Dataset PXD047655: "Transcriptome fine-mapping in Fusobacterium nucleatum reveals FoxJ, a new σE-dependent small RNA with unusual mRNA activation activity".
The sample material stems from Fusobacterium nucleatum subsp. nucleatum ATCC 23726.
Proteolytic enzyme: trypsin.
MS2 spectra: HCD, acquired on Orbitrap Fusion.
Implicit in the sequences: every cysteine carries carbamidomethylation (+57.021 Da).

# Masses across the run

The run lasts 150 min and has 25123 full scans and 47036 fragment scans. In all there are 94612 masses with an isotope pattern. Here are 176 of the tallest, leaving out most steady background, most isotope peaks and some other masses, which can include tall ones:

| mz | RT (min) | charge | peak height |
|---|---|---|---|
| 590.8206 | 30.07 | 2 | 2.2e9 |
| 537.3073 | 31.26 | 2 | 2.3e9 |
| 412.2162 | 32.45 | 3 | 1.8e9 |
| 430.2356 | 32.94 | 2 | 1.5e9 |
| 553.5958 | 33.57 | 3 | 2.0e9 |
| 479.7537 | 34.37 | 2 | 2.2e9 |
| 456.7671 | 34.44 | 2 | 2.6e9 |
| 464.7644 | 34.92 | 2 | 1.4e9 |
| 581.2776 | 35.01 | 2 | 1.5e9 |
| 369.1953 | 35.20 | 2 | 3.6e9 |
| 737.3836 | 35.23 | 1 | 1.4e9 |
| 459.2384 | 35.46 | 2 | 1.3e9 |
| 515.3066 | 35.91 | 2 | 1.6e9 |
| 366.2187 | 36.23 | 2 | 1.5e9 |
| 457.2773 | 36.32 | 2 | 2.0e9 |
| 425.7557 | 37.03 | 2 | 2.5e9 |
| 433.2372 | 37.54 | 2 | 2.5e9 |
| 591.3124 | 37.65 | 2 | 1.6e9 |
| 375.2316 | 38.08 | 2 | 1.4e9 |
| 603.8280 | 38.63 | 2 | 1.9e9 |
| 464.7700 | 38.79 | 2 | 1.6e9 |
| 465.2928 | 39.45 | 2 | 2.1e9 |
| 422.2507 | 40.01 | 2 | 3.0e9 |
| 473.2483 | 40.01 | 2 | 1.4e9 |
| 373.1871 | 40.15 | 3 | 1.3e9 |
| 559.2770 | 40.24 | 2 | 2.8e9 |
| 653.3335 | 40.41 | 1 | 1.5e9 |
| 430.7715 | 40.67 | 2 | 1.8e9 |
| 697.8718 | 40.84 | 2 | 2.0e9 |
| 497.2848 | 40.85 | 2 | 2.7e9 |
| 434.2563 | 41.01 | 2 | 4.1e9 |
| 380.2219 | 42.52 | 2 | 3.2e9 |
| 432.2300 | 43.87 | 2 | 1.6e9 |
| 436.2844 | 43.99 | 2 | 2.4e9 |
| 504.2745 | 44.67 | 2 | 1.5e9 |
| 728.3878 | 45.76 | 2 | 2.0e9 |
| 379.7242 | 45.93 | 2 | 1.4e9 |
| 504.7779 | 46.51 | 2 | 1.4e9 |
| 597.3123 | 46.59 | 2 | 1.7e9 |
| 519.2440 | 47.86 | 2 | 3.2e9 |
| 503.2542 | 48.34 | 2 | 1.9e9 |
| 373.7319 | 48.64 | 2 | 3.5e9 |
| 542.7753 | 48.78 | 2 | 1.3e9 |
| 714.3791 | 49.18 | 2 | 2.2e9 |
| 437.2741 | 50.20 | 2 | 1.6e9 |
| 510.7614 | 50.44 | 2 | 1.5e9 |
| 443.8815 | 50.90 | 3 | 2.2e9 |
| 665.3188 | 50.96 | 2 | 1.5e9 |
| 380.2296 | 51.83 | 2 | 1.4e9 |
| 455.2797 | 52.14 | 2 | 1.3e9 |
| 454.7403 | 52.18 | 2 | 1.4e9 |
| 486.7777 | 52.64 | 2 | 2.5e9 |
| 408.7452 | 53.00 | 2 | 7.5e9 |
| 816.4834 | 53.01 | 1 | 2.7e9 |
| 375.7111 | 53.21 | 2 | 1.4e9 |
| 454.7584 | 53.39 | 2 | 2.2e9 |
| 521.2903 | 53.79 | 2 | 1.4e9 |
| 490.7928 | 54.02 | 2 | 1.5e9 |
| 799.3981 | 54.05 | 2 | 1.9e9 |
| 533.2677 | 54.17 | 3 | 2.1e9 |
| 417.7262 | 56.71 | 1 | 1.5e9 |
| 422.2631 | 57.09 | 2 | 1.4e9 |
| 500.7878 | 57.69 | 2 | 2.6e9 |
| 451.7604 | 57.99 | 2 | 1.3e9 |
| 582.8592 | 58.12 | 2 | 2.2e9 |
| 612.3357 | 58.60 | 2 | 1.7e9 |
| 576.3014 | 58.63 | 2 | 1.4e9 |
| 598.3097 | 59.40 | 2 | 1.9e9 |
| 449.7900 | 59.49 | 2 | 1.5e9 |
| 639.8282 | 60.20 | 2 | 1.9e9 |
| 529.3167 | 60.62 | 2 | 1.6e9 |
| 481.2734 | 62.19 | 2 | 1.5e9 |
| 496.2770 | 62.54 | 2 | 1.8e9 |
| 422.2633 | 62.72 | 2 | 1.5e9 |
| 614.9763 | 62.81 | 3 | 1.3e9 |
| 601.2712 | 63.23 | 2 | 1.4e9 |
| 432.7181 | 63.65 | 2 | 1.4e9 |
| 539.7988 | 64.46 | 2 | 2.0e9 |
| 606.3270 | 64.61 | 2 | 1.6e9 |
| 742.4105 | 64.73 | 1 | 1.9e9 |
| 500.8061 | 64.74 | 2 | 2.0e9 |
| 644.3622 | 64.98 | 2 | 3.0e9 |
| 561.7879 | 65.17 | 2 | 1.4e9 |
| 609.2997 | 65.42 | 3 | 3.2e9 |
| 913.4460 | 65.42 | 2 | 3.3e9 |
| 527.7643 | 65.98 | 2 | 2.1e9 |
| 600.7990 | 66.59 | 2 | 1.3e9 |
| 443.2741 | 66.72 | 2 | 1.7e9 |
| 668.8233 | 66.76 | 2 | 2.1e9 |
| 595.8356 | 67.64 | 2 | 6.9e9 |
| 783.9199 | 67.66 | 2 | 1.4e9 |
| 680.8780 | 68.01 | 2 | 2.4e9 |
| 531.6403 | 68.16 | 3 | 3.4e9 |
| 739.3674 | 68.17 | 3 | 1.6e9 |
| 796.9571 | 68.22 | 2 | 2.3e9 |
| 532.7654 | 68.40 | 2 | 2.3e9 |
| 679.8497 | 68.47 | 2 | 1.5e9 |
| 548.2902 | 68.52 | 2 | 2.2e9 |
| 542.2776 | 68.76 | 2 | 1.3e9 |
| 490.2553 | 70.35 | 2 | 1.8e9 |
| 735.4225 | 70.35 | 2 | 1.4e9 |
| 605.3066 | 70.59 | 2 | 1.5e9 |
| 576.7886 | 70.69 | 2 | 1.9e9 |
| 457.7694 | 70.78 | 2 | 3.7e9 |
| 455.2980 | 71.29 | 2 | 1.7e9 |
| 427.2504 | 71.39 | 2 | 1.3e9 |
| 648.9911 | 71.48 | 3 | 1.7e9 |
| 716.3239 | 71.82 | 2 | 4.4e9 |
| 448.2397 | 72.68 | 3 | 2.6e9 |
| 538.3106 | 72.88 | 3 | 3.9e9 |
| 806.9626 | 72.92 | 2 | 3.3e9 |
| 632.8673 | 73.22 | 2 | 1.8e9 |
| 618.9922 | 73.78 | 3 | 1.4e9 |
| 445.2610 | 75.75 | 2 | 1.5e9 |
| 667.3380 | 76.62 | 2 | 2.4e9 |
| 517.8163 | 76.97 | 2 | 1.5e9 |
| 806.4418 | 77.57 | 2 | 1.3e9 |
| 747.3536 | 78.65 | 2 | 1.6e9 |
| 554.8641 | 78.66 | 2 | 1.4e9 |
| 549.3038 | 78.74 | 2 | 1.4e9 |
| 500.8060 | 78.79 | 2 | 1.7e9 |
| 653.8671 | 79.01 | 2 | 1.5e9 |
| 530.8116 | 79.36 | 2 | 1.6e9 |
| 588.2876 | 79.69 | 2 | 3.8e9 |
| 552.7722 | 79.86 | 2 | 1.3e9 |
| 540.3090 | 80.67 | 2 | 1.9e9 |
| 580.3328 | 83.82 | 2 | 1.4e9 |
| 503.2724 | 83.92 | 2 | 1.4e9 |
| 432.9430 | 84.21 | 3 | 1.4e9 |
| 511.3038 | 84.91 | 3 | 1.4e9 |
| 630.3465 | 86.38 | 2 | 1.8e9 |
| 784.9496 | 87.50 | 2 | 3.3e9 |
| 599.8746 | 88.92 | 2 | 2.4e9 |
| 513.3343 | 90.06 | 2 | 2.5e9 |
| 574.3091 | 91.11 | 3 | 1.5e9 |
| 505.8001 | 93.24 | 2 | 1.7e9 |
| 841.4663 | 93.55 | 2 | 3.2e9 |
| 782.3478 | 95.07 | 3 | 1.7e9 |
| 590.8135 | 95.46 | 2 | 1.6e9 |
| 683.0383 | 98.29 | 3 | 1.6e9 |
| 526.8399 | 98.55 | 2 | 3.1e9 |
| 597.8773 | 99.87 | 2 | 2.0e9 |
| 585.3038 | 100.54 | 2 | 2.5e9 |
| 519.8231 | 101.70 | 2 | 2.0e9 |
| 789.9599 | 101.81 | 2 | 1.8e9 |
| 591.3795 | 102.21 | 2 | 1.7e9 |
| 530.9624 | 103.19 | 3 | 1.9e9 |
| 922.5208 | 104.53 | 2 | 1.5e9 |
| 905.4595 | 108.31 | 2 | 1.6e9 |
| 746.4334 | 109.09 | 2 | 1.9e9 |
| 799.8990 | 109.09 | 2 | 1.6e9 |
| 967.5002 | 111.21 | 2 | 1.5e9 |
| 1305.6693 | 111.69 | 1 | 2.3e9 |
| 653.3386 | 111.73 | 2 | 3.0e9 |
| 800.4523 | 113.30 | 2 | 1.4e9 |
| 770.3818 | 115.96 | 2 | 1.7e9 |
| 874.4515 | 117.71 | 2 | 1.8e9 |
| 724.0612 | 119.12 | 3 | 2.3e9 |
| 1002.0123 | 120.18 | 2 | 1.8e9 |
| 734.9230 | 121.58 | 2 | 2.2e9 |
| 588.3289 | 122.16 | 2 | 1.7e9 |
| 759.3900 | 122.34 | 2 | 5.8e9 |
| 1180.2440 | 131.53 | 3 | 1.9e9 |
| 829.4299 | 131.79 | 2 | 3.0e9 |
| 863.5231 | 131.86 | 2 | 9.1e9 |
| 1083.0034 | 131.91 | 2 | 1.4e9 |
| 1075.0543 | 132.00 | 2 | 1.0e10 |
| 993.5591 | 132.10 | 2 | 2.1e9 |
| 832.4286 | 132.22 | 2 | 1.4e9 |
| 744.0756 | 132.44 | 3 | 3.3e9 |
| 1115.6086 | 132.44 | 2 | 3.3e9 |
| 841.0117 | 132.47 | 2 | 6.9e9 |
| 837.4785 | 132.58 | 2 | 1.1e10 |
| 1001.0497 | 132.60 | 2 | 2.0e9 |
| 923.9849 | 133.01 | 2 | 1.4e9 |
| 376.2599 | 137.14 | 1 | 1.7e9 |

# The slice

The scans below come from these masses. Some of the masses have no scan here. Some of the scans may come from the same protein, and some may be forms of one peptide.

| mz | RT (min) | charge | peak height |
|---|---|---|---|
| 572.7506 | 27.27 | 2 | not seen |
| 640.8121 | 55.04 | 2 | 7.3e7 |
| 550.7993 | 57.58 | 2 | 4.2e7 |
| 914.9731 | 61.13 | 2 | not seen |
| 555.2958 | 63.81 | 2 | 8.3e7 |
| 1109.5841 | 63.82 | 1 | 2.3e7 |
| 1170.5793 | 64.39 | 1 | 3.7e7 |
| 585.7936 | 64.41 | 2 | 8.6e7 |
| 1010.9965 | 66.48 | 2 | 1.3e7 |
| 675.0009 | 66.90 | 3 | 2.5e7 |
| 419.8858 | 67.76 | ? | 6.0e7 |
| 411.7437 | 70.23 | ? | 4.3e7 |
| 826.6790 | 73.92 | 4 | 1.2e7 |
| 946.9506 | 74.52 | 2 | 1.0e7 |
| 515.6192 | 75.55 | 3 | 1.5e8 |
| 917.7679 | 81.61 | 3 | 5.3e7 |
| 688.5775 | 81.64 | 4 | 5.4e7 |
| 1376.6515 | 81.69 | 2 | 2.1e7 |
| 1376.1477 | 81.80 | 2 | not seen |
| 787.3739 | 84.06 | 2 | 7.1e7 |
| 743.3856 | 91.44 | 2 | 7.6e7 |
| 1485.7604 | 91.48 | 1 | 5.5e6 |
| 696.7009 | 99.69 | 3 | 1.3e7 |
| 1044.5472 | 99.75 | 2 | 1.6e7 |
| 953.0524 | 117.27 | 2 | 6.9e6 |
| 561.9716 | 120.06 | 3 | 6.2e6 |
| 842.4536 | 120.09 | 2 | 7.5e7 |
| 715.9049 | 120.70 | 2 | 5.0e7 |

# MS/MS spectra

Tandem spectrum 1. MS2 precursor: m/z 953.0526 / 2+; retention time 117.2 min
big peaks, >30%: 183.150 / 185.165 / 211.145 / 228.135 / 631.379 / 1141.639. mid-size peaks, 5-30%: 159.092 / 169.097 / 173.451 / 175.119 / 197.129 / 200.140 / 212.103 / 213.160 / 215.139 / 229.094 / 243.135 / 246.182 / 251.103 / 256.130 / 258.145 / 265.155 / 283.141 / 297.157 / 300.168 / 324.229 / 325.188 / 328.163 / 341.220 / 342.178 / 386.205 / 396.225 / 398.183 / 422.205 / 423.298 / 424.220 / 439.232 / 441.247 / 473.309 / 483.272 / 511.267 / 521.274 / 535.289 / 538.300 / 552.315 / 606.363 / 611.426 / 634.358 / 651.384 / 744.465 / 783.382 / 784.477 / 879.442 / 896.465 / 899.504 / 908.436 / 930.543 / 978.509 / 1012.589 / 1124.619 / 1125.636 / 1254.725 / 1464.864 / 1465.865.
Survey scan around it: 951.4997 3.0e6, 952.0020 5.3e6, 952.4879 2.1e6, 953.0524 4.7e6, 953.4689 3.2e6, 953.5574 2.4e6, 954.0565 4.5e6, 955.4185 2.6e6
Suggested sequence: VIGGNPIIPNWIGTNLVK (firm)
Protein: ROK family protein (HMPREF0397_0513, D5RBC8)
Peaks accounted for: {"159.092": "immonium W", "185.165": "a2", "213.160": "b2", "228.135": "internal-IGG", "229.094": "internal-GGN", "246.182": "y2", "324.229": "internal-PII", "325.188": "internal-NPI", "342.178": "internal-IGGN", "386.205": "internal-IGTN", "398.183": "internal-PNW", "424.220": "b5-NH3", "441.247": "b5", "473.309": "y4", "511.267": "internal-IPNW", "521.274": "b6-NH3", "538.300": "b6", "631.379": "y6", "634.358": "b7-NH3", "651.384": "b7", "744.465": "y7", "930.543": "y8", "1124.619": "y10-NH3", "1141.639": "y10", "1254.725": "y11", "1464.864": "y13", "1465.865": "y13 13C"}

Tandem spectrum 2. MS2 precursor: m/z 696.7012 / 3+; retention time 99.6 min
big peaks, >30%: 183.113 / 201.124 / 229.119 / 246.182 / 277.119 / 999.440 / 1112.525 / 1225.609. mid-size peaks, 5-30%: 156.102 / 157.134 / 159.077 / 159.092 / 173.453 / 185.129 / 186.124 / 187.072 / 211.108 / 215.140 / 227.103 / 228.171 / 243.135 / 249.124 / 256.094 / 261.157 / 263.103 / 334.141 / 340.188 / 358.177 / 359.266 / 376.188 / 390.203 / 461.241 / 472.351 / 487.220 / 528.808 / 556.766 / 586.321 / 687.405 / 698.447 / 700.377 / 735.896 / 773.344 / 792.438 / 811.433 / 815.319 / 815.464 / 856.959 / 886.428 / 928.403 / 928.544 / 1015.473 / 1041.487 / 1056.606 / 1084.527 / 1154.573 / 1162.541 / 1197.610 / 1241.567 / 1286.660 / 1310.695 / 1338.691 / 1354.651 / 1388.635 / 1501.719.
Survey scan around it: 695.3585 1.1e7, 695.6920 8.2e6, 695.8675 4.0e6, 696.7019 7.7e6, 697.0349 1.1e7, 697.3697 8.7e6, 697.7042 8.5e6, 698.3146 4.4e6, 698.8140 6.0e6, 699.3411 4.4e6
Suggested sequence: EVFEIALDDSRDPEIIVK (firm)
Protein: Aspartyl/glutamyl-tRNA(Asn/Gln) amidotransferase subunit B (gatB, Q8R680)
Peaks accounted for: {"201.124": "a2", "211.108": "b2-H2O", "228.171": "y2-H2O", "229.119": "b2", "246.182": "y2", "340.188": "internal-PEI", "358.177": "b3-H2O", "359.266": "y3", "376.188": "b3", "390.203": "internal-FEI", "461.241": "internal-FEIA", "472.351": "y4", "487.220": "b4-H2O", "528.808": "y9(2+)", "586.321": "y10(2+)", "698.447": "y6", "700.377": "y12(2+)", "735.896": "y13(2+)", "792.438": "y14(2+)", "856.959": "y15(2+)", "1056.606": "y9", "1286.660": "y11"}

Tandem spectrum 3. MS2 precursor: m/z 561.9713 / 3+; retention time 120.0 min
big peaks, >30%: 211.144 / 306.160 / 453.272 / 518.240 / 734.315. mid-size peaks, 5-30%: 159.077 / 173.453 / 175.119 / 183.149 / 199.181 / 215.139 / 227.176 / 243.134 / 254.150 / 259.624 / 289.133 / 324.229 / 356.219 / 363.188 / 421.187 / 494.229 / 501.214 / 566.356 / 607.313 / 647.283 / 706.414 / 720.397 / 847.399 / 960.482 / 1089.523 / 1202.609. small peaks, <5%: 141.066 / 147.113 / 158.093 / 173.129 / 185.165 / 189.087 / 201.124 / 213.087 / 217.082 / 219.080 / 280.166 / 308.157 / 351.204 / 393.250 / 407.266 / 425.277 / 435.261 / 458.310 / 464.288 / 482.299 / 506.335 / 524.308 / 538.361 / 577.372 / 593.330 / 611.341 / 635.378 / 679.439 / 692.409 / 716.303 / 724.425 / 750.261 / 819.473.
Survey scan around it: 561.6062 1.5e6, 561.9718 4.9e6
Suggested sequence: ASIPLIEIISEPDMR (firm)
Protein: Aspartyl/glutamyl-tRNA(Asn/Gln) amidotransferase subunit B (gatB, Q8R680)
Peaks accounted for: {"141.066": "b2-H2O", "158.093": "y1-NH3", "159.077": "b2", "173.129": "internal-SI-CO", "175.119": "y1", "183.149": "internal-IP-CO", "189.087": "internal-SE-CO", "199.181": "internal-LI-CO", "201.124": "internal-SI", "211.144": "internal-IP", "213.087": "internal-PD", "215.139": "internal-IE-CO", "217.082": "internal-SE", "227.176": "internal-LI", "243.134": "internal-IE", "254.150": "b3-H2O", "259.624": "y4(2+)", "289.133": "y2-NH3", "306.160": "y2", "324.229": "internal-IPL", "351.204": "b4-H2O", "356.219": "internal-LIE", "421.187": "y3", "453.272": "internal-PLIE", "464.288": "b5-H2O", "482.299": "b5", "501.214": "y4-NH3", "518.240": "y4", "566.356": "internal-PLIEI", "577.372": "b6-H2O", "647.283": "y5", "679.439": "internal-PLIEII", "706.414": "b7-H2O", "716.303": "y6-H2O", "724.425": "b7", "734.315": "y6", "847.399": "y7", "960.482": "y8", "1089.523": "y9", "1202.609": "y10"}
Likely interfering peptide: ADTSMEDIVILMSEK, 3+, precursor 561.27. Ions: y1 147.113, y3 363.188, y4 494.229, y5 607.313, y6 720.397, b7 750.261

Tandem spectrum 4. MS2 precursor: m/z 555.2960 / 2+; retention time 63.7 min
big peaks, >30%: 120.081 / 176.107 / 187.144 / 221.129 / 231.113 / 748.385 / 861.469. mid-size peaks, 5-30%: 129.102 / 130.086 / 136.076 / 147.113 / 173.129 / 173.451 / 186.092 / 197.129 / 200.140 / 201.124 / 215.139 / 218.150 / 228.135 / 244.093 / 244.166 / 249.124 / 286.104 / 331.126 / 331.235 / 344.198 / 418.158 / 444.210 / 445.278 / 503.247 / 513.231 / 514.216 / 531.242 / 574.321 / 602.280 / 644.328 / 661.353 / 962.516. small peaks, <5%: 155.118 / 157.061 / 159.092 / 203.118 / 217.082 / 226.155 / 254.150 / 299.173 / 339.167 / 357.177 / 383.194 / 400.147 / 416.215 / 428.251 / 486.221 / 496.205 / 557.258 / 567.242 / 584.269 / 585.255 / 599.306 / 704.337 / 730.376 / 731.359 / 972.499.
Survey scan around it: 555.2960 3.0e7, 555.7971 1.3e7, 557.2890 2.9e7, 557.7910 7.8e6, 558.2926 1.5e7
Suggested sequence: FTISSENLAK (firm)
Protein: Aspartyl/glutamyl-tRNA(Asn/Gln) amidotransferase subunit B (gatB, Q8R680)
Peaks accounted for: {"120.081": "immonium F", "129.102": "y1-H2O", "130.086": "y1-NH3", "147.113": "y1", "187.144": "internal-TI-CO", "197.129": "internal-TI-H2O", "200.140": "y2-H2O", "201.124": "y2-NH3", "215.139": "internal-TI", "217.082": "internal-SE", "218.150": "y2", "221.129": "a2", "228.135": "internal-NL", "231.113": "b2-H2O", "244.093": "internal-EN", "249.124": "b2", "299.173": "internal-NLA", "331.126": "internal-SEN", "331.235": "y3", "339.167": "internal-ENL-H2O", "344.198": "b3-H2O", "357.177": "internal-ENL", "418.158": "internal-SSEN", "428.251": "y4-NH3", "444.210": "internal-SENL", "445.278": "y4", "574.321": "y5", "644.328": "y6-NH3", "661.353": "y6", "730.376": "y7-H2O", "731.359": "y7-NH3", "748.385": "y7", "861.469": "y8", "962.516": "y9"}

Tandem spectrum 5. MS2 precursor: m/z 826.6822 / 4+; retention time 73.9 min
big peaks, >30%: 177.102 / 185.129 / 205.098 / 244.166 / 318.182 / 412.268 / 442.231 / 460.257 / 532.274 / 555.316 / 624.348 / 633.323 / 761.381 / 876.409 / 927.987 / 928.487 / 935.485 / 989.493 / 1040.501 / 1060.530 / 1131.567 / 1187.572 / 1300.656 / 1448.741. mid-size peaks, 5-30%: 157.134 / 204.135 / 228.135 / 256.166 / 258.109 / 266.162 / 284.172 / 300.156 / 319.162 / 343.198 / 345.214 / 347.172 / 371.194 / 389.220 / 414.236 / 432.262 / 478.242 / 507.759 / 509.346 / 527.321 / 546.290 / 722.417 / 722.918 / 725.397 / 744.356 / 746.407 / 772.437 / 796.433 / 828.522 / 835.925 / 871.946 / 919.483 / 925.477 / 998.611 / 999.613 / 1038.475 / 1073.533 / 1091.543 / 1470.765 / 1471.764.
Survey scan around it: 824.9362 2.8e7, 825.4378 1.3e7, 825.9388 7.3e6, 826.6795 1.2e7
Suggested sequence: not identified

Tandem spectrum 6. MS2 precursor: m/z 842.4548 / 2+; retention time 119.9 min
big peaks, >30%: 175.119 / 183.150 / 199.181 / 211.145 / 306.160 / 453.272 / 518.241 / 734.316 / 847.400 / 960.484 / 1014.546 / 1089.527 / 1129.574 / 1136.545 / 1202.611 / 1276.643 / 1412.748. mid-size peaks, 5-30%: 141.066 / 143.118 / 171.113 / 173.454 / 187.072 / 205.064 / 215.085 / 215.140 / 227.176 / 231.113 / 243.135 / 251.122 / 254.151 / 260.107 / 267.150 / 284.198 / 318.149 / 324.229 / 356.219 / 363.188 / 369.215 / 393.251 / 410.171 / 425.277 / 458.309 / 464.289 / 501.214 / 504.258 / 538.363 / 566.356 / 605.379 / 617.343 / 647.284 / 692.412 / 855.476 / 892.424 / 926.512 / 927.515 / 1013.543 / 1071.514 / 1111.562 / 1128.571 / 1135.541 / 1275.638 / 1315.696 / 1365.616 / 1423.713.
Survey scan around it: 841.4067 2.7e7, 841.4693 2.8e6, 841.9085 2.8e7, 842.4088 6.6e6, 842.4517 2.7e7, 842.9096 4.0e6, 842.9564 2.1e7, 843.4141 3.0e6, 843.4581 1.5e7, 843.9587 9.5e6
Same neutral mass as scan 3, at another charge and at about the same time. Recurring here: that scan's y2, y4, y5, y6, y7, y8, y9 and y10.
Suggested sequence: ASIPLIEIISEPDMR (firm)
Protein: Aspartyl/glutamyl-tRNA(Asn/Gln) amidotransferase subunit B (gatB, Q8R680)
Peaks accounted for: {"141.066": "b2-H2O", "175.119": "y1", "254.151": "b3-H2O", "306.160": "y2", "324.229": "internal-IPL", "356.219": "internal-LIE", "369.215": "b4", "453.272": "internal-PLIE", "464.289": "b5-H2O", "501.214": "y4-NH3", "518.241": "y4", "566.356": "internal-PLIEI", "647.284": "y5", "734.316": "y6", "847.400": "y7", "960.484": "y8", "1071.514": "y9-H2O", "1089.527": "y9", "1202.611": "y10", "1315.696": "y11", "1412.748": "y12"}
Likely interfering peptide: GAMFFDSAYSFGIIR, 2+, precursor 841.41. Ions: b3 260.107, y4 458.309, y5 605.379, y6 692.412, y7 855.476, y8 926.512, y9 1013.543, y10 1128.571, y11 1275.638

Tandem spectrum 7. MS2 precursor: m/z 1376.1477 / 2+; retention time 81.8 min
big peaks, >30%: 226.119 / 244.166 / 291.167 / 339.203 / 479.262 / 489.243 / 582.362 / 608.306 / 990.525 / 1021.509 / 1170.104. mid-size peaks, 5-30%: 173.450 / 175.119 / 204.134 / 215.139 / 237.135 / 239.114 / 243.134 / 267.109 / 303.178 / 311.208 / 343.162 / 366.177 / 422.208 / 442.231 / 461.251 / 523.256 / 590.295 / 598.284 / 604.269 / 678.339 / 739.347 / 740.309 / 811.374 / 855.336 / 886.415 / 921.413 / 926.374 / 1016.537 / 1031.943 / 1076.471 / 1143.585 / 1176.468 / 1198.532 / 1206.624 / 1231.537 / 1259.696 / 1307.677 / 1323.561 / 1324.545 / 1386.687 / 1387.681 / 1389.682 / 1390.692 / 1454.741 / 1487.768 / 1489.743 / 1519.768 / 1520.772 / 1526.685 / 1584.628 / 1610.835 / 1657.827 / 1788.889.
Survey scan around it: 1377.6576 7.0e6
Suggested sequence: SDYDESGINLHTCPICLGHPGALPK (tentative)
Protein: Aspartyl/glutamyl-tRNA(Asn/Gln) amidotransferase subunit B (gatB, Q8R680), if the peptide is right
Peaks accounted for: {"244.166": "y2", "582.362": "y6", "990.525": "y18-H2O(2+)", "1259.696": "y12", "1520.772": "y14", "1657.827": "y15"}

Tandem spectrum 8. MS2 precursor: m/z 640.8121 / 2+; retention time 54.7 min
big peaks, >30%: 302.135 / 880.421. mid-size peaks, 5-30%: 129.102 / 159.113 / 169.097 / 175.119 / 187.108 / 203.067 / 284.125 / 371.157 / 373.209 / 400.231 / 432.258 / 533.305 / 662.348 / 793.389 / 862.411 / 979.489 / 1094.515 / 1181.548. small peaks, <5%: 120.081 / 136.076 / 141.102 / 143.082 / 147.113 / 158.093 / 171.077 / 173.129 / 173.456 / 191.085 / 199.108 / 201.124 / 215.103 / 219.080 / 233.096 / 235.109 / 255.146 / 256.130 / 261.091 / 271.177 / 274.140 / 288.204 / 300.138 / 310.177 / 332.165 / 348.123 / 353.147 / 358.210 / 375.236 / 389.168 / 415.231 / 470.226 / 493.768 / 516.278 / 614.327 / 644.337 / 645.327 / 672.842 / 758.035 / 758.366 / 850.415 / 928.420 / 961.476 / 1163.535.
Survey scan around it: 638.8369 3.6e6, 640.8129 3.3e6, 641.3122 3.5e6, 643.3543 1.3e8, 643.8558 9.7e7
Suggested sequence: VSDVSMETGSLR (firm)
Protein: a variant or close relative of Aspartyl/glutamyl-tRNA(Asn/Gln) amidotransferase subunit B (gatB, Q8R680)
Peaks accounted for: {"158.093": "y1-NH3", "159.113": "a2", "169.097": "b2-H2O", "173.129": "internal-SL-CO", "175.119": "y1", "187.108": "b2", "191.085": "internal-SM-CO", "201.124": "internal-SL", "203.067": "internal-SD", "215.103": "internal-DV", "219.080": "internal-SM", "233.096": "internal-ME-CO", "261.091": "internal-ME", "271.177": "y2-NH3", "274.140": "a3", "284.125": "b3-H2O", "288.204": "y2", "302.135": "b3", "348.123": "internal-SME", "358.210": "y3-NH3", "375.236": "y3", "389.168": "internal-SDVS", "415.231": "y4-NH3", "432.258": "y4", "470.226": "b5-H2O", "516.278": "y5-NH3", "533.305": "y5", "644.337": "y6-H2O", "645.327": "y6-NH3", "662.348": "y6", "793.389": "y7", "862.411": "y8-H2O", "880.421": "y8", "961.476": "y9-H2O", "979.489": "y9", "1094.515": "y10", "1163.535": "y11-H2O", "1181.548": "y11"}

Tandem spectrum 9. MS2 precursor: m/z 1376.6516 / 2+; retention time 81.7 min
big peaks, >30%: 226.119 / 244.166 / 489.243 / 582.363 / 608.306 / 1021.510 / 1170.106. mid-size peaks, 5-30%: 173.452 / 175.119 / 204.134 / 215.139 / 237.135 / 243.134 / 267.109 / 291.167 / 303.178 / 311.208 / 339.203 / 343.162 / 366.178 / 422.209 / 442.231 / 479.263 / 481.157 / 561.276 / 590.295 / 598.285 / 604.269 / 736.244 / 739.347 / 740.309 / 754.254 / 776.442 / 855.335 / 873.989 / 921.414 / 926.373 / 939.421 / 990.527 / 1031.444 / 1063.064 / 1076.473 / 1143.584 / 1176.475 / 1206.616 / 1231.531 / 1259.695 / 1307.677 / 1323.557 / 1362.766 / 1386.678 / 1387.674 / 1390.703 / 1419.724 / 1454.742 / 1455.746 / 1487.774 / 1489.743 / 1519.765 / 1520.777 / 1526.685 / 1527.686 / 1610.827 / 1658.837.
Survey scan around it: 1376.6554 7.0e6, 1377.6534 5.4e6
Suggested sequence: SDYDESGINLHTCPICLGHPGALPK via the M+1 peak (good)
Protein: Aspartyl/glutamyl-tRNA(Asn/Gln) amidotransferase subunit B (gatB, Q8R680)
Peaks accounted for: {"226.119": "internal-PGA", "244.166": "y2", "339.203": "internal-PGAL", "481.157": "b4", "582.363": "y6", "736.244": "b7-H2O", "754.254": "b7", "776.442": "y8", "990.527": "y18-H2O(2+)", "1231.531": "b11", "1259.695": "y12", "1419.724": "y13", "1520.777": "y14"}

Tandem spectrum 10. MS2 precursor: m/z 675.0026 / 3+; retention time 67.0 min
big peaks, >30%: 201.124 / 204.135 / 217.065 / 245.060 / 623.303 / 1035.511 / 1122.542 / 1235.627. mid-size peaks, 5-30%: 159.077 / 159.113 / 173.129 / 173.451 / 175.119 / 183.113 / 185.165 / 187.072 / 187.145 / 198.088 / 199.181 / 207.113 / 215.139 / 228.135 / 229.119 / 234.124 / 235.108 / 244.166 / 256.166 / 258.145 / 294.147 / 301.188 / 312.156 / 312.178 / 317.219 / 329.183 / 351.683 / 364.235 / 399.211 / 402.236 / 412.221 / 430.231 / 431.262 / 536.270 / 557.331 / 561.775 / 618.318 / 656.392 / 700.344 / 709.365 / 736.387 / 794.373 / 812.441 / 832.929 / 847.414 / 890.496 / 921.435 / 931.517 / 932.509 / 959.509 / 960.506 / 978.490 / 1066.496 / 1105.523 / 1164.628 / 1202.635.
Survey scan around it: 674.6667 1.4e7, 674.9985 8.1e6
Suggested sequence: AALALNCQINNESGFDRK via the M+2 peak (tentative)
Protein: Aspartyl/glutamyl-tRNA(Asn/Gln) amidotransferase subunit B (gatB, Q8R680), if the peptide is right
Peaks accounted for: {"256.166": "b3", "709.365": "y6", "1066.496": "y9"}

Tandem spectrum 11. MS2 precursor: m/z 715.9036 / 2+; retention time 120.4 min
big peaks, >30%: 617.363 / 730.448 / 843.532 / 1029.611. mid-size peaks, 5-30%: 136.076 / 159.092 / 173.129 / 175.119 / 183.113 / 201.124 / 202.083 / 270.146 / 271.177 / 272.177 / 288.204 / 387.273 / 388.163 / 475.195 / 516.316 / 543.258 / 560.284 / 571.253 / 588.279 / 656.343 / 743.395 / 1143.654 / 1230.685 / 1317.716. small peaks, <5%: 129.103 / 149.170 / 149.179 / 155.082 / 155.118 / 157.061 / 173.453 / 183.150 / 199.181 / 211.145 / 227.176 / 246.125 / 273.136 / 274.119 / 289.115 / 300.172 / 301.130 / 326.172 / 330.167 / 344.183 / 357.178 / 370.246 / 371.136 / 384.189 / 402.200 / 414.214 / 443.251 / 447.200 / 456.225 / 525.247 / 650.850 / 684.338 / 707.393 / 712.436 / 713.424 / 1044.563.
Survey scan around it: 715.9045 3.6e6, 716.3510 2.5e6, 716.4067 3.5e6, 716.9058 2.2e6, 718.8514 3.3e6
Suggested sequence: LSSNWILTEVLR (firm)
Protein: Aspartyl/glutamyl-tRNA(Asn/Gln) amidotransferase subunit B (gatB, Q8R680)
Peaks accounted for: {"159.092": "immonium W", "173.129": "a2", "175.119": "y1", "183.113": "b2-H2O", "199.181": "internal-IL-CO", "201.124": "b2", "202.083": "internal-SN", "227.176": "internal-IL", "270.146": "b3-H2O", "271.177": "y2-NH3", "272.177": "internal-WI-CO", "273.136": "internal-NW-CO", "288.204": "y2", "289.115": "internal-SSN", "300.172": "internal-WI", "301.130": "internal-NW", "326.172": "internal-LTE-H2O", "330.167": "internal-TEV", "344.183": "internal-LTE", "370.246": "y3-NH3", "384.189": "b4-H2O", "387.273": "y3", "388.163": "internal-SNW", "402.200": "b4", "414.214": "internal-NWI", "443.251": "internal-LTEV", "475.195": "internal-SSNW", "516.316": "y4", "560.284": "a5", "571.253": "b5-NH3", "588.279": "b5", "617.363": "y5", "650.850": "y11-NH3(2+)", "684.338": "b6-NH3", "707.393": "precursor-NH3(2+)", "712.436": "y6-H2O", "713.424": "y6-NH3", "730.448": "y6", "843.532": "y7", "1029.611": "y8", "1143.654": "y9", "1230.685": "y10", "1317.716": "y11"}

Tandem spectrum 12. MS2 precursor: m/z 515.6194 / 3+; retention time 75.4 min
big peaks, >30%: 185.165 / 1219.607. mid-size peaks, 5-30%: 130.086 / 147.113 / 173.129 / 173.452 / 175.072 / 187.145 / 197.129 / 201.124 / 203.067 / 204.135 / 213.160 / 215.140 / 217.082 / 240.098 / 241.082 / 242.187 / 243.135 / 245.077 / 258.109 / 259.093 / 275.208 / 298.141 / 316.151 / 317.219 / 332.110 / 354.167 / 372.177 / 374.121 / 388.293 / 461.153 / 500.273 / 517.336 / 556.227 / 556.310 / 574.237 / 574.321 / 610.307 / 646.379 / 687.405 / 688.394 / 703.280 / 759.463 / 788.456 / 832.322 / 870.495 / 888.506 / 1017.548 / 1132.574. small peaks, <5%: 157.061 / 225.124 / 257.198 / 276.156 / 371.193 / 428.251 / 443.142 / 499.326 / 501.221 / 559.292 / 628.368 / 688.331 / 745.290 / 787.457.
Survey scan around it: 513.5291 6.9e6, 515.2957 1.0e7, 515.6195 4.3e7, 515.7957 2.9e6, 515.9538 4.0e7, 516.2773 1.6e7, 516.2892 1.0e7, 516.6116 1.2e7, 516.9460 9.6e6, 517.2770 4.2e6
Suggested sequence: LVISDEEIEEIKK (firm)
Protein: Aspartyl/glutamyl-tRNA(Asn/Gln) amidotransferase subunit B (gatB, Q8R680)
Peaks accounted for: {"130.086": "y1-NH3", "147.113": "y1", "173.129": "internal-IS-CO", "175.072": "internal-SD-CO", "185.165": "a2", "201.124": "internal-IS", "203.067": "internal-SD", "213.160": "b2", "215.140": "internal-EI-CO", "217.082": "internal-DE-CO", "225.124": "internal-EI-H2O", "241.082": "internal-EE-H2O", "242.187": "internal-IK", "243.135": "internal-EI", "245.077": "internal-DE", "257.198": "y2-H2O", "259.093": "internal-EE", "275.208": "y2", "298.141": "internal-ISD-H2O", "316.151": "internal-ISD", "332.110": "internal-SDE", "354.167": "internal-EEI-H2O", "372.177": "internal-EEI", "374.121": "internal-DEE", "388.293": "y3", "461.153": "internal-SDEE", "499.326": "y4-H2O", "500.273": "y8-H2O(2+)", "501.221": "internal-EEIE", "517.336": "y4", "610.307": "y10(2+)", "628.368": "y5-H2O", "646.379": "y5", "759.463": "y6", "870.495": "y7-H2O", "888.506": "y7", "1017.548": "y8", "1132.574": "y9", "1219.607": "y10"}
Likely interfering peptide: GMKLEEATIEQLGK, 3+, precursor 516.28. Ions: y2 204.135, y3 317.219, b5 559.292, y5 574.321, y6 687.405, b6 688.331, y7 788.456

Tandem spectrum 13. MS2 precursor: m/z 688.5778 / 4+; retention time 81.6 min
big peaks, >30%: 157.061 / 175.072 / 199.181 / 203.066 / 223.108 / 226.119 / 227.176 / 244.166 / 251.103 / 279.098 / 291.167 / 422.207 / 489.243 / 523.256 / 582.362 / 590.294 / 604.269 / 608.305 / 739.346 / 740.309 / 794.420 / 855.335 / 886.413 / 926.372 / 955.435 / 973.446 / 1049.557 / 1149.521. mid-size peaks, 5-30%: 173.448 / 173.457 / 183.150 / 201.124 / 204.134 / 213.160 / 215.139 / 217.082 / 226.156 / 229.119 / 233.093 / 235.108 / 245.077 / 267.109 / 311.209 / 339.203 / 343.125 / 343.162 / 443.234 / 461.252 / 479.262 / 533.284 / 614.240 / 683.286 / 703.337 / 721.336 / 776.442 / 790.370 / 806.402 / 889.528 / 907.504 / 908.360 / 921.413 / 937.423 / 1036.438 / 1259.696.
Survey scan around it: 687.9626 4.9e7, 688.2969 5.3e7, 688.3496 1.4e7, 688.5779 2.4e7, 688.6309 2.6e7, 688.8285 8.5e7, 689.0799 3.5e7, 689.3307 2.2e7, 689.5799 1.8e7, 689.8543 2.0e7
Suggested sequence: SDYDESGINLHTCPICLGHPGALPK (good)
Protein: Aspartyl/glutamyl-tRNA(Asn/Gln) amidotransferase subunit B (gatB, Q8R680)
Peaks accounted for: {"175.072": "a2", "203.066": "b2", "226.156": "y2-H2O", "244.166": "y2", "582.362": "y6", "776.442": "y8", "889.528": "y9", "1049.557": "y10", "1259.696": "y12"}
Likely interfering peptide: EIVHEMFSYADGCTMSGK, 3+, precursor 687.96. Ions: y2 204.134, y3 291.167, y4 422.207, b4 479.262, y5 523.256, b5 608.305, y6 683.286, b6 739.346, y7 740.309, y8 855.335, b7 886.413, y9 926.372, b8 973.446

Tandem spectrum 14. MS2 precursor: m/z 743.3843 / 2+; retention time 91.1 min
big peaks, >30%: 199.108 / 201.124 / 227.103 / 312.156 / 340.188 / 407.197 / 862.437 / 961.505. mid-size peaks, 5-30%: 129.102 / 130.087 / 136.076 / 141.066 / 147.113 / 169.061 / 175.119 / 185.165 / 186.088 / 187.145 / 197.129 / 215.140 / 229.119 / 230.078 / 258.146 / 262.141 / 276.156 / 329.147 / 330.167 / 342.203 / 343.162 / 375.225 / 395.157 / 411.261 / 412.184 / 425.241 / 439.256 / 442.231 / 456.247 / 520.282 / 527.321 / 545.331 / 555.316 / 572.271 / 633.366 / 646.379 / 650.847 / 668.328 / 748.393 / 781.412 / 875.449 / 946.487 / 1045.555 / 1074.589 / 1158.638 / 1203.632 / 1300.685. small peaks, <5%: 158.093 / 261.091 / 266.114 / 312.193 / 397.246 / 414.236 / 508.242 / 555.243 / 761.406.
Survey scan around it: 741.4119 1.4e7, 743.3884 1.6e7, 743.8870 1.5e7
Suggested sequence: ANPEIVNDLIMEK (firm)
Protein: Aspartyl/glutamyl-tRNA(Asn/Gln) amidotransferase subunit B (gatB, Q8R680)
Peaks accounted for: {"129.102": "y1-H2O", "130.087": "y1-NH3", "147.113": "y1", "158.093": "a2", "169.061": "b2-NH3", "186.088": "b2", "258.146": "y2-H2O", "266.114": "b3-NH3", "276.156": "y2", "329.147": "internal-VND", "340.188": "internal-PEI", "342.203": "internal-EIV", "343.162": "internal-NDL", "395.157": "b4-NH3", "407.197": "y3", "412.184": "b4", "439.256": "internal-PEIV", "442.231": "internal-IVND", "456.247": "internal-EIVN", "508.242": "b5-NH3", "520.282": "y4", "633.366": "y5", "650.847": "y11(2+)", "668.328": "internal-PEIVND", "748.393": "y6", "862.437": "y7", "961.505": "y8", "1074.589": "y9", "1203.632": "y10", "1300.685": "y11"}

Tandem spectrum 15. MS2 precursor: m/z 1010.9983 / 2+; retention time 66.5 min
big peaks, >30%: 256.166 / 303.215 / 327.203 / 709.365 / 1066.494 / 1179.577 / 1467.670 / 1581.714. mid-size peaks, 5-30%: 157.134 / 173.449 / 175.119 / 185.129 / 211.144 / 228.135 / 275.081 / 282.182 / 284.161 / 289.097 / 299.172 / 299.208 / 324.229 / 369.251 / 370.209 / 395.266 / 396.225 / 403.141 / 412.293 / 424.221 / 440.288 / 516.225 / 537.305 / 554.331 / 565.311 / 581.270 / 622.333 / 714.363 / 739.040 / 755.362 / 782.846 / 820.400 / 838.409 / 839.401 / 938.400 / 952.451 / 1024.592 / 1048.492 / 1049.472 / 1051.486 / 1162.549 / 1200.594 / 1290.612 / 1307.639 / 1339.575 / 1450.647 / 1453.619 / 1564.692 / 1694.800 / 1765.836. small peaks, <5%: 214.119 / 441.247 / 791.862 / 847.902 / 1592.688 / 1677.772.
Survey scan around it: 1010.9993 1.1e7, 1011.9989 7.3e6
Suggested sequence: AALALNCQINNESGFDRK (firm)
Protein: Aspartyl/glutamyl-tRNA(Asn/Gln) amidotransferase subunit B (gatB, Q8R680)
Peaks accounted for: {"157.134": "internal-AL-CO", "185.129": "internal-AL", "228.135": "internal-LN", "256.166": "b3", "275.081": "internal-NC", "289.097": "internal-CQ", "299.172": "internal-ALN", "299.208": "a4", "303.215": "y2", "327.203": "b4", "369.251": "internal-ALAL", "403.141": "internal-NCQ", "412.293": "a5", "440.288": "b5", "516.225": "internal-LNCQ", "537.305": "b6-NH3", "554.331": "b6", "565.311": "y4", "622.333": "y5", "709.365": "y6", "714.363": "b7", "782.846": "y13-NH3(2+)", "820.400": "y7-H2O", "838.409": "y7", "847.902": "y14(2+)", "952.451": "y8", "1048.492": "y9-H2O", "1049.472": "y9-NH3", "1066.494": "y9", "1162.549": "y10-NH3", "1179.577": "y10", "1290.612": "y11-NH3", "1307.639": "y11", "1450.647": "y12-NH3", "1467.670": "y12", "1564.692": "y13-NH3", "1581.714": "y13", "1677.772": "y14-NH3", "1694.800": "y14", "1765.836": "y15"}

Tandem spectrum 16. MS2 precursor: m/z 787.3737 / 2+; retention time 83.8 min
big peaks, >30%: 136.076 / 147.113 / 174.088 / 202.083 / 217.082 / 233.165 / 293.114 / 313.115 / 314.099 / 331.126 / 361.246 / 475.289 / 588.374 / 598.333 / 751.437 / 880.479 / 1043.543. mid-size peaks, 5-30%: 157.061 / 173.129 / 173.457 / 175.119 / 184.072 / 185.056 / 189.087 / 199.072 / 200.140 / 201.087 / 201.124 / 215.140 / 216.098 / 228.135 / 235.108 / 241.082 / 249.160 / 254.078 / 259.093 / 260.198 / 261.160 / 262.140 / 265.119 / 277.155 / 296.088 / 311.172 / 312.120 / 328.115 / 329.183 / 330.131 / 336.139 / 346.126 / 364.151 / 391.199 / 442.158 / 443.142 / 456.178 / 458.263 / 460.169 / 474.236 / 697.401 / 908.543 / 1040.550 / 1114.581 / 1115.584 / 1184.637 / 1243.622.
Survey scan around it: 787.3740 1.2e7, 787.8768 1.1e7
Suggested sequence: NSEEAYEYLNTLK (firm)
Protein: Aspartyl/glutamyl-tRNA(Asn/Gln) amidotransferase subunit B (gatB, Q8R680)
Peaks accounted for: {"136.076": "immonium Y", "147.113": "y1", "174.088": "a2", "184.072": "b2-H2O", "185.056": "b2-NH3", "189.087": "internal-SE-CO", "199.072": "internal-SE-H2O", "200.140": "internal-LN-CO", "201.087": "internal-EA", "202.083": "b2", "215.140": "internal-TL", "216.098": "internal-NT", "217.082": "internal-SE", "228.135": "internal-LN", "235.108": "internal-AY", "241.082": "internal-EE-H2O", "249.160": "internal-YL-CO", "259.093": "internal-EE", "260.198": "y2", "265.119": "internal-YE-CO", "277.155": "internal-YL", "293.114": "internal-YE", "311.172": "internal-LNT-H2O", "312.120": "internal-EEA-H2O", "313.115": "b3-H2O", "314.099": "b3-NH3", "328.115": "internal-SEE-H2O", "329.183": "internal-LNT", "330.131": "internal-EEA", "331.126": "b3", "346.126": "internal-SEE", "361.246": "y3", "364.151": "internal-EAY", "391.199": "internal-YLN", "442.158": "b4-H2O", "443.142": "b4-NH3", "456.178": "internal-YEY", "458.263": "y4-NH3", "460.169": "b4", "475.289": "y4", "588.374": "y5", "751.437": "y6", "880.479": "y7", "1043.543": "y8", "1114.581": "y9", "1115.584": "y9 13C", "1243.622": "y10"}

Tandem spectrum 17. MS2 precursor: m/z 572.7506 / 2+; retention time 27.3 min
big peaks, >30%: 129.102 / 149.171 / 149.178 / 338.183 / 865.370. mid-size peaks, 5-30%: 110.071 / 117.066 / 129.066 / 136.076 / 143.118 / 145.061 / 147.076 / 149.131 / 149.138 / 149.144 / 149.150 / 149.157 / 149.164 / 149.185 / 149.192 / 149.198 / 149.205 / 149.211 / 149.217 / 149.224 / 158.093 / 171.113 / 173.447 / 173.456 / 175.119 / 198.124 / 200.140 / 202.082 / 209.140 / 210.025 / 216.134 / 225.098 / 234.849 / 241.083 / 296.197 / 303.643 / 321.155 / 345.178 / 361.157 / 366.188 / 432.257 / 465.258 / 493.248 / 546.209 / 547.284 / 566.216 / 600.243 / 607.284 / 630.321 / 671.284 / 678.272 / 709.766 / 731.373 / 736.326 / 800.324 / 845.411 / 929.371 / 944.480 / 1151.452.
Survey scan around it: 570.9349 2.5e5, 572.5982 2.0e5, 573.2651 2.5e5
Suggested sequence: SKEEAM[Oxidation]DYR (firm)
Protein: Aspartyl/glutamyl-tRNA(Asn/Gln) amidotransferase subunit B (gatB, Q8R680)
Peaks accounted for: {"136.076": "immonium Y", "158.093": "y1-NH3", "175.119": "y1", "198.124": "b2-H2O", "216.134": "b2", "321.155": "y2-NH3", "338.183": "y2", "345.178": "b3", "600.243": "y4", "607.284": "y5-CH4SO", "671.284": "y5", "736.326": "y6-CH4SO", "800.324": "y6", "865.370": "y7-CH4SO", "929.371": "y7"}

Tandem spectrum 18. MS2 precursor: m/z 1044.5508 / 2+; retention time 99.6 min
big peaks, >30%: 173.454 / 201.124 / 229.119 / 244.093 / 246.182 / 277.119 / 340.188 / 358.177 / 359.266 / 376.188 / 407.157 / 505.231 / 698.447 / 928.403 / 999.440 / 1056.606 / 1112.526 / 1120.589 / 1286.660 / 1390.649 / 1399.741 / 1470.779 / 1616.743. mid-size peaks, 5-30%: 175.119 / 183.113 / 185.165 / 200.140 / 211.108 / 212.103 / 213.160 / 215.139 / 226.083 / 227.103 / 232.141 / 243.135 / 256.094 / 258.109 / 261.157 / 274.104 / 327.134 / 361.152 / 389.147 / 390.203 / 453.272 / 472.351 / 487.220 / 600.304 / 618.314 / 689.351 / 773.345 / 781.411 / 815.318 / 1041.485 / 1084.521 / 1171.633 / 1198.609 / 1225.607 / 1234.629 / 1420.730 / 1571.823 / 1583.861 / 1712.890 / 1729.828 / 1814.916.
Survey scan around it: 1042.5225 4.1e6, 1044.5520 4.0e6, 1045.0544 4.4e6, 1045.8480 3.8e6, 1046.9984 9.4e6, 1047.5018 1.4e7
Same neutral mass as scan 2, in a different charge state and at about the same time. The peaks in common include that scan's b2, b3, y2, y3, y4, y6, y9 and y11.
Suggested sequence: EVFEIALDDSRDPEIIVK (firm)
Protein: Aspartyl/glutamyl-tRNA(Asn/Gln) amidotransferase subunit B (gatB, Q8R680)
Peaks accounted for: {"185.165": "internal-IV-CO", "201.124": "a2", "211.108": "b2-H2O", "213.160": "internal-IV", "215.139": "internal-EI-CO", "227.103": "internal-PE", "229.119": "b2", "243.135": "internal-EI", "246.182": "y2", "277.119": "internal-FE", "340.188": "internal-PEI", "358.177": "b3-H2O", "359.266": "y3", "376.188": "b3", "390.203": "internal-FEI", "453.272": "internal-PEII", "472.351": "y4", "487.220": "b4-H2O", "505.231": "b4", "600.304": "b5-H2O", "618.314": "b5", "689.351": "b6", "698.447": "y6", "1056.606": "y9", "1171.633": "y10", "1286.660": "y11", "1390.649": "b12", "1399.741": "y12", "1470.779": "y13", "1583.861": "y14", "1616.743": "b14", "1729.828": "b15"}

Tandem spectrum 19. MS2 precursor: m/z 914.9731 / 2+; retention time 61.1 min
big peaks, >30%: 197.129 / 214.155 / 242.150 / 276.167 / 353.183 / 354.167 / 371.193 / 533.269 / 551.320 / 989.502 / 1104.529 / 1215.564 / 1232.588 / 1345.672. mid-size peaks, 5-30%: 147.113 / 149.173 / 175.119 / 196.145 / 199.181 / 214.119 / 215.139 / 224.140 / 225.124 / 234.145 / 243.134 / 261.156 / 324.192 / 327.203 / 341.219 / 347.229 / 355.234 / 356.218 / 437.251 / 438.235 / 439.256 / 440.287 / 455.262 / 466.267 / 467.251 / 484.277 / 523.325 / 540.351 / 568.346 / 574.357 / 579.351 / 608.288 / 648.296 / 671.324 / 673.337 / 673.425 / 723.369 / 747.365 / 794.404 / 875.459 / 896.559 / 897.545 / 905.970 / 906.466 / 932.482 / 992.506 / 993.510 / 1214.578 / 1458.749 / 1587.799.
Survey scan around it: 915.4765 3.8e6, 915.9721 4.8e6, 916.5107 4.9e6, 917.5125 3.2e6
Suggested sequence: QIELIENGGKVDQETR (firm)
Protein: Aspartyl/glutamyl-tRNA(Asn/Gln) amidotransferase subunit B (gatB, Q8R680) (or a close relative)
Peaks accounted for: {"175.119": "y1", "214.155": "a2", "215.139": "internal-IE-CO", "224.140": "b2-H2O", "225.124": "b2-NH3", "242.150": "b2", "243.134": "internal-IE", "276.167": "y2", "353.183": "b3-H2O", "354.167": "b3-NH3", "356.218": "internal-IEL", "371.193": "b3", "466.267": "b4-H2O", "467.251": "b4-NH3", "484.277": "b4", "533.269": "y4", "579.351": "b5-H2O", "608.288": "y11-NH3(2+)", "648.296": "y5", "673.337": "y12(2+)", "747.365": "y6", "794.404": "y14(2+)", "875.459": "y7", "905.970": "precursor-H2O(2+)", "906.466": "precursor-NH3(2+)", "932.482": "y8", "989.502": "y9", "1214.578": "y11-H2O", "1215.564": "y11-NH3", "1232.588": "y11", "1345.672": "y12", "1458.749": "y13", "1587.799": "y14"}

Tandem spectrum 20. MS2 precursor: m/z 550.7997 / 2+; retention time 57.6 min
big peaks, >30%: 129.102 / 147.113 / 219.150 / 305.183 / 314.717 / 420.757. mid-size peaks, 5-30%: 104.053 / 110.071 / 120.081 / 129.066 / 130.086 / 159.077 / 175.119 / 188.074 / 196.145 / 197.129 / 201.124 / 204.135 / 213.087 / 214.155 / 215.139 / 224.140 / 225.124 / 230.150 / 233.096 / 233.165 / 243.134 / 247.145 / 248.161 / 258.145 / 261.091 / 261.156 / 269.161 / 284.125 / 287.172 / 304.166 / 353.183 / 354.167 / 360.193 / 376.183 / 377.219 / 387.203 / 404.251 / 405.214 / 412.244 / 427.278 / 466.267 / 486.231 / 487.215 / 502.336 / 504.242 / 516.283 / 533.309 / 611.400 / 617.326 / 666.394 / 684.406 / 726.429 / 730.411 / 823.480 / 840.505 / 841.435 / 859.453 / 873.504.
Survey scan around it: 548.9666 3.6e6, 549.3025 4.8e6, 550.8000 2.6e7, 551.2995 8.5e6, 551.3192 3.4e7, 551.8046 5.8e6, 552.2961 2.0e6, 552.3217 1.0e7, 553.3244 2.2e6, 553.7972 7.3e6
Compared with scan 19, the neutral mass is about 728.35 Da lighter. Moved by the same mass: scan 19's y7 to 147.113 (y1 here), y8 to 204.135 (y2 here), y9 to 261.156 (y3 here), y11 to 504.242 (y5 here), y12 to 617.326 (y6 here).
Suggested sequence: QIELIENGGK (firm)
Protein: Aspartyl/glutamyl-tRNA(Asn/Gln) amidotransferase subunit B (gatB, Q8R680) (or a close relative)
Peaks accounted for: {"129.102": "y1-H2O", "130.086": "y1-NH3", "147.113": "y1", "204.135": "y2", "214.155": "a2", "224.140": "b2-H2O", "225.124": "b2-NH3", "261.156": "y3", "353.183": "b3-H2O", "354.167": "b3-NH3", "466.267": "b4-H2O", "486.231": "y5-H2O", "487.215": "y5-NH3", "504.242": "y5", "617.326": "y6", "730.411": "y7", "841.435": "y8-H2O", "859.453": "y8"}

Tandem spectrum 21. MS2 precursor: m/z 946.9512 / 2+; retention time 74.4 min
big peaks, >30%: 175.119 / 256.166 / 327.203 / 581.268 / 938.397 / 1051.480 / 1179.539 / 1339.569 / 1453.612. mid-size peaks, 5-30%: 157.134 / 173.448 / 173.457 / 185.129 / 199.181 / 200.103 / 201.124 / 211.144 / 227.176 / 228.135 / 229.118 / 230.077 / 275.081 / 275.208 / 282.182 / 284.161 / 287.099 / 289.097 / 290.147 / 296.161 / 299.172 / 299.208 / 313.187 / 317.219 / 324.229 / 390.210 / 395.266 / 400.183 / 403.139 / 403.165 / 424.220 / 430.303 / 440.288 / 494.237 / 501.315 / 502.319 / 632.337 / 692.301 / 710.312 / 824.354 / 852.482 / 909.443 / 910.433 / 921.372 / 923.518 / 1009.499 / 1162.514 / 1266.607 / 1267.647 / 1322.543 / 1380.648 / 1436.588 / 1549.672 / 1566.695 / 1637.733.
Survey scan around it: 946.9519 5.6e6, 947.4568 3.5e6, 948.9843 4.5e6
Against scan 15, the neutral mass is about 128.09 Da lighter. Recurring here: that scan's b3, b4 and b5. Moved by the same mass: scan 15's y2 to 175.119 (y1 here), y5 to 494.237 (y4 here), y6 to 581.268 (y5 here), y7 to 710.312 (y6 here), y8 to 824.354 (y7 here).
Suggested sequence: AALALNCQINNESGFDR (firm)
Protein: Aspartyl/glutamyl-tRNA(Asn/Gln) amidotransferase subunit B (gatB, Q8R680)
Peaks accounted for: {"157.134": "internal-AL-CO", "175.119": "y1", "185.129": "internal-AL", "228.135": "internal-LN", "256.166": "b3", "275.081": "internal-NC", "289.097": "internal-CQ", "290.147": "y2", "299.172": "internal-ALN", "299.208": "a4", "327.203": "b4", "403.139": "internal-NCQ", "440.288": "b5", "494.237": "y4", "581.268": "y5", "692.301": "y6-H2O", "710.312": "y6", "824.354": "y7", "921.372": "y8-NH3", "938.397": "y8", "1051.480": "y9", "1162.514": "y10-NH3", "1179.539": "y10", "1322.543": "y11-NH3", "1339.569": "y11", "1436.588": "y12-NH3", "1453.612": "y12", "1549.672": "y13-NH3", "1566.695": "y13", "1637.733": "y14"}

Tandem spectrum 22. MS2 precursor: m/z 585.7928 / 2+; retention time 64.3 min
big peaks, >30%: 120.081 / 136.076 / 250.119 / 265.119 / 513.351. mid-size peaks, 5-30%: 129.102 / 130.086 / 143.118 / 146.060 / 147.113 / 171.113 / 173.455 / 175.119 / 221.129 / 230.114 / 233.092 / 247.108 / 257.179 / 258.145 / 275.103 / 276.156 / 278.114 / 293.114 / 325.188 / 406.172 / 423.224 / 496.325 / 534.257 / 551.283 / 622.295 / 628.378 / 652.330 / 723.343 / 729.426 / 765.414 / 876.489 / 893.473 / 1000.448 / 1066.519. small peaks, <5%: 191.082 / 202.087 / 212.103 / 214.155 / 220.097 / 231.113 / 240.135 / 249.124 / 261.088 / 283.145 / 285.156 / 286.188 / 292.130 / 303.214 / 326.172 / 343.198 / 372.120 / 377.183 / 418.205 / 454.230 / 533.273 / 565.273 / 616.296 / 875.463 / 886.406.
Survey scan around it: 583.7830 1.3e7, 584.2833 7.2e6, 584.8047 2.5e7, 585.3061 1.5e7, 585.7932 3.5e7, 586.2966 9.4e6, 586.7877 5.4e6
Suggested sequence: NYQITQFEK (firm)
Protein: Aspartyl/glutamyl-tRNA(Asn/Gln) amidotransferase subunit B (gatB, Q8R680)
Peaks accounted for: {"120.081": "immonium F", "129.102": "y1-H2O", "130.086": "y1-NH3", "136.076": "immonium Y", "147.113": "y1", "250.119": "a2", "258.145": "y2-H2O", "261.088": "b2-NH3", "276.156": "y2", "278.114": "b2", "325.188": "internal-QIT-H2O", "343.198": "internal-QIT", "377.183": "internal-TQF", "406.172": "b3", "423.224": "y3", "533.273": "y4-H2O", "534.257": "y4-NH3", "551.283": "y4", "652.330": "y5", "765.414": "y6", "875.463": "y7-H2O", "893.473": "y7"}
Likely interfering peptide: GINYTGFGADR, 2+, precursor 585.78. Ions: b2 171.113, y1 175.119, b3 285.156, y4 418.205, y5 565.273, y6 622.295, y7 723.343, y8 886.406, y9 1000.448

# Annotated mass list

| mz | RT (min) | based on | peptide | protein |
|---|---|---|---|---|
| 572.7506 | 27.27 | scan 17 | SKEEAM[Oxidation]DYR | gatB |
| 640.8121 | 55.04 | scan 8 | VSDVSMETGSLR | a variant or close relative of gatB |
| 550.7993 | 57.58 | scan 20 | QIELIENGGK | gatB (or a close relative) |
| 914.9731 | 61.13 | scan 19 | QIELIENGGKVDQETR | gatB (or a close relative) |
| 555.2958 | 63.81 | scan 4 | FTISSENLAK | gatB |
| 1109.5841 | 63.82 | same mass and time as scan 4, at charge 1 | FTISSENLAK | gatB |
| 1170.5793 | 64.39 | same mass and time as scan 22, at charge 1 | NYQITQFEK | gatB |
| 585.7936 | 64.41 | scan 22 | NYQITQFEK | gatB |
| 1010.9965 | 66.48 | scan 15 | AALALNCQINNESGFDRK | gatB |
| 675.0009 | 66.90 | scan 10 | AALALNCQINNESGFDRK via the M+2 peak (only a guess) | gatB, if the peptide is right |
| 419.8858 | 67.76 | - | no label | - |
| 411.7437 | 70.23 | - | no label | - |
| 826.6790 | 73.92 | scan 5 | no label | - |
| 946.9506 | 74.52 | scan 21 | AALALNCQINNESGFDR | gatB |
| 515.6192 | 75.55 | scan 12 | LVISDEEIEEIKK | gatB |
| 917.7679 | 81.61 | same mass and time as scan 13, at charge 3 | SDYDESGINLHTCPICLGHPGALPK | gatB |
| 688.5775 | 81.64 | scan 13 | SDYDESGINLHTCPICLGHPGALPK | gatB |
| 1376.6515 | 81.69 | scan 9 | SDYDESGINLHTCPICLGHPGALPK via the M+1 peak | gatB |
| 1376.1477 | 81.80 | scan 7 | SDYDESGINLHTCPICLGHPGALPK (uncertain) | gatB, if the peptide is right |
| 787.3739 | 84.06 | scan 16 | NSEEAYEYLNTLK | gatB |
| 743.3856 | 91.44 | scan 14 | ANPEIVNDLIMEK | gatB |
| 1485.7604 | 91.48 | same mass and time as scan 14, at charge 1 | ANPEIVNDLIMEK | gatB |
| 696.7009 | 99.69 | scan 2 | EVFEIALDDSRDPEIIVK | gatB |
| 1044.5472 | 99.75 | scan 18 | EVFEIALDDSRDPEIIVK | gatB |
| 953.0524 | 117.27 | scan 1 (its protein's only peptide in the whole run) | VIGGNPIIPNWIGTNLVK | ROK family protein (D5RBC8) (rests on one peptide) |
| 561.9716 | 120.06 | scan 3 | ASIPLIEIISEPDMR | gatB |
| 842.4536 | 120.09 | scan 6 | ASIPLIEIISEPDMR | gatB |
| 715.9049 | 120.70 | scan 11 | LSSNWILTEVLR | gatB |

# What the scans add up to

- Scans 2, 3, 4, 6, 8, 9, 11, 12, 13, 14, 15, 16, 17, 18, 19, 20, 21 and 22: 15 peptides of Aspartyl/glutamyl-tRNA(Asn/Gln) amidotransferase subunit B (gatB, Q8R680) or of its close relatives. Scans 7 and 10 may belong here too.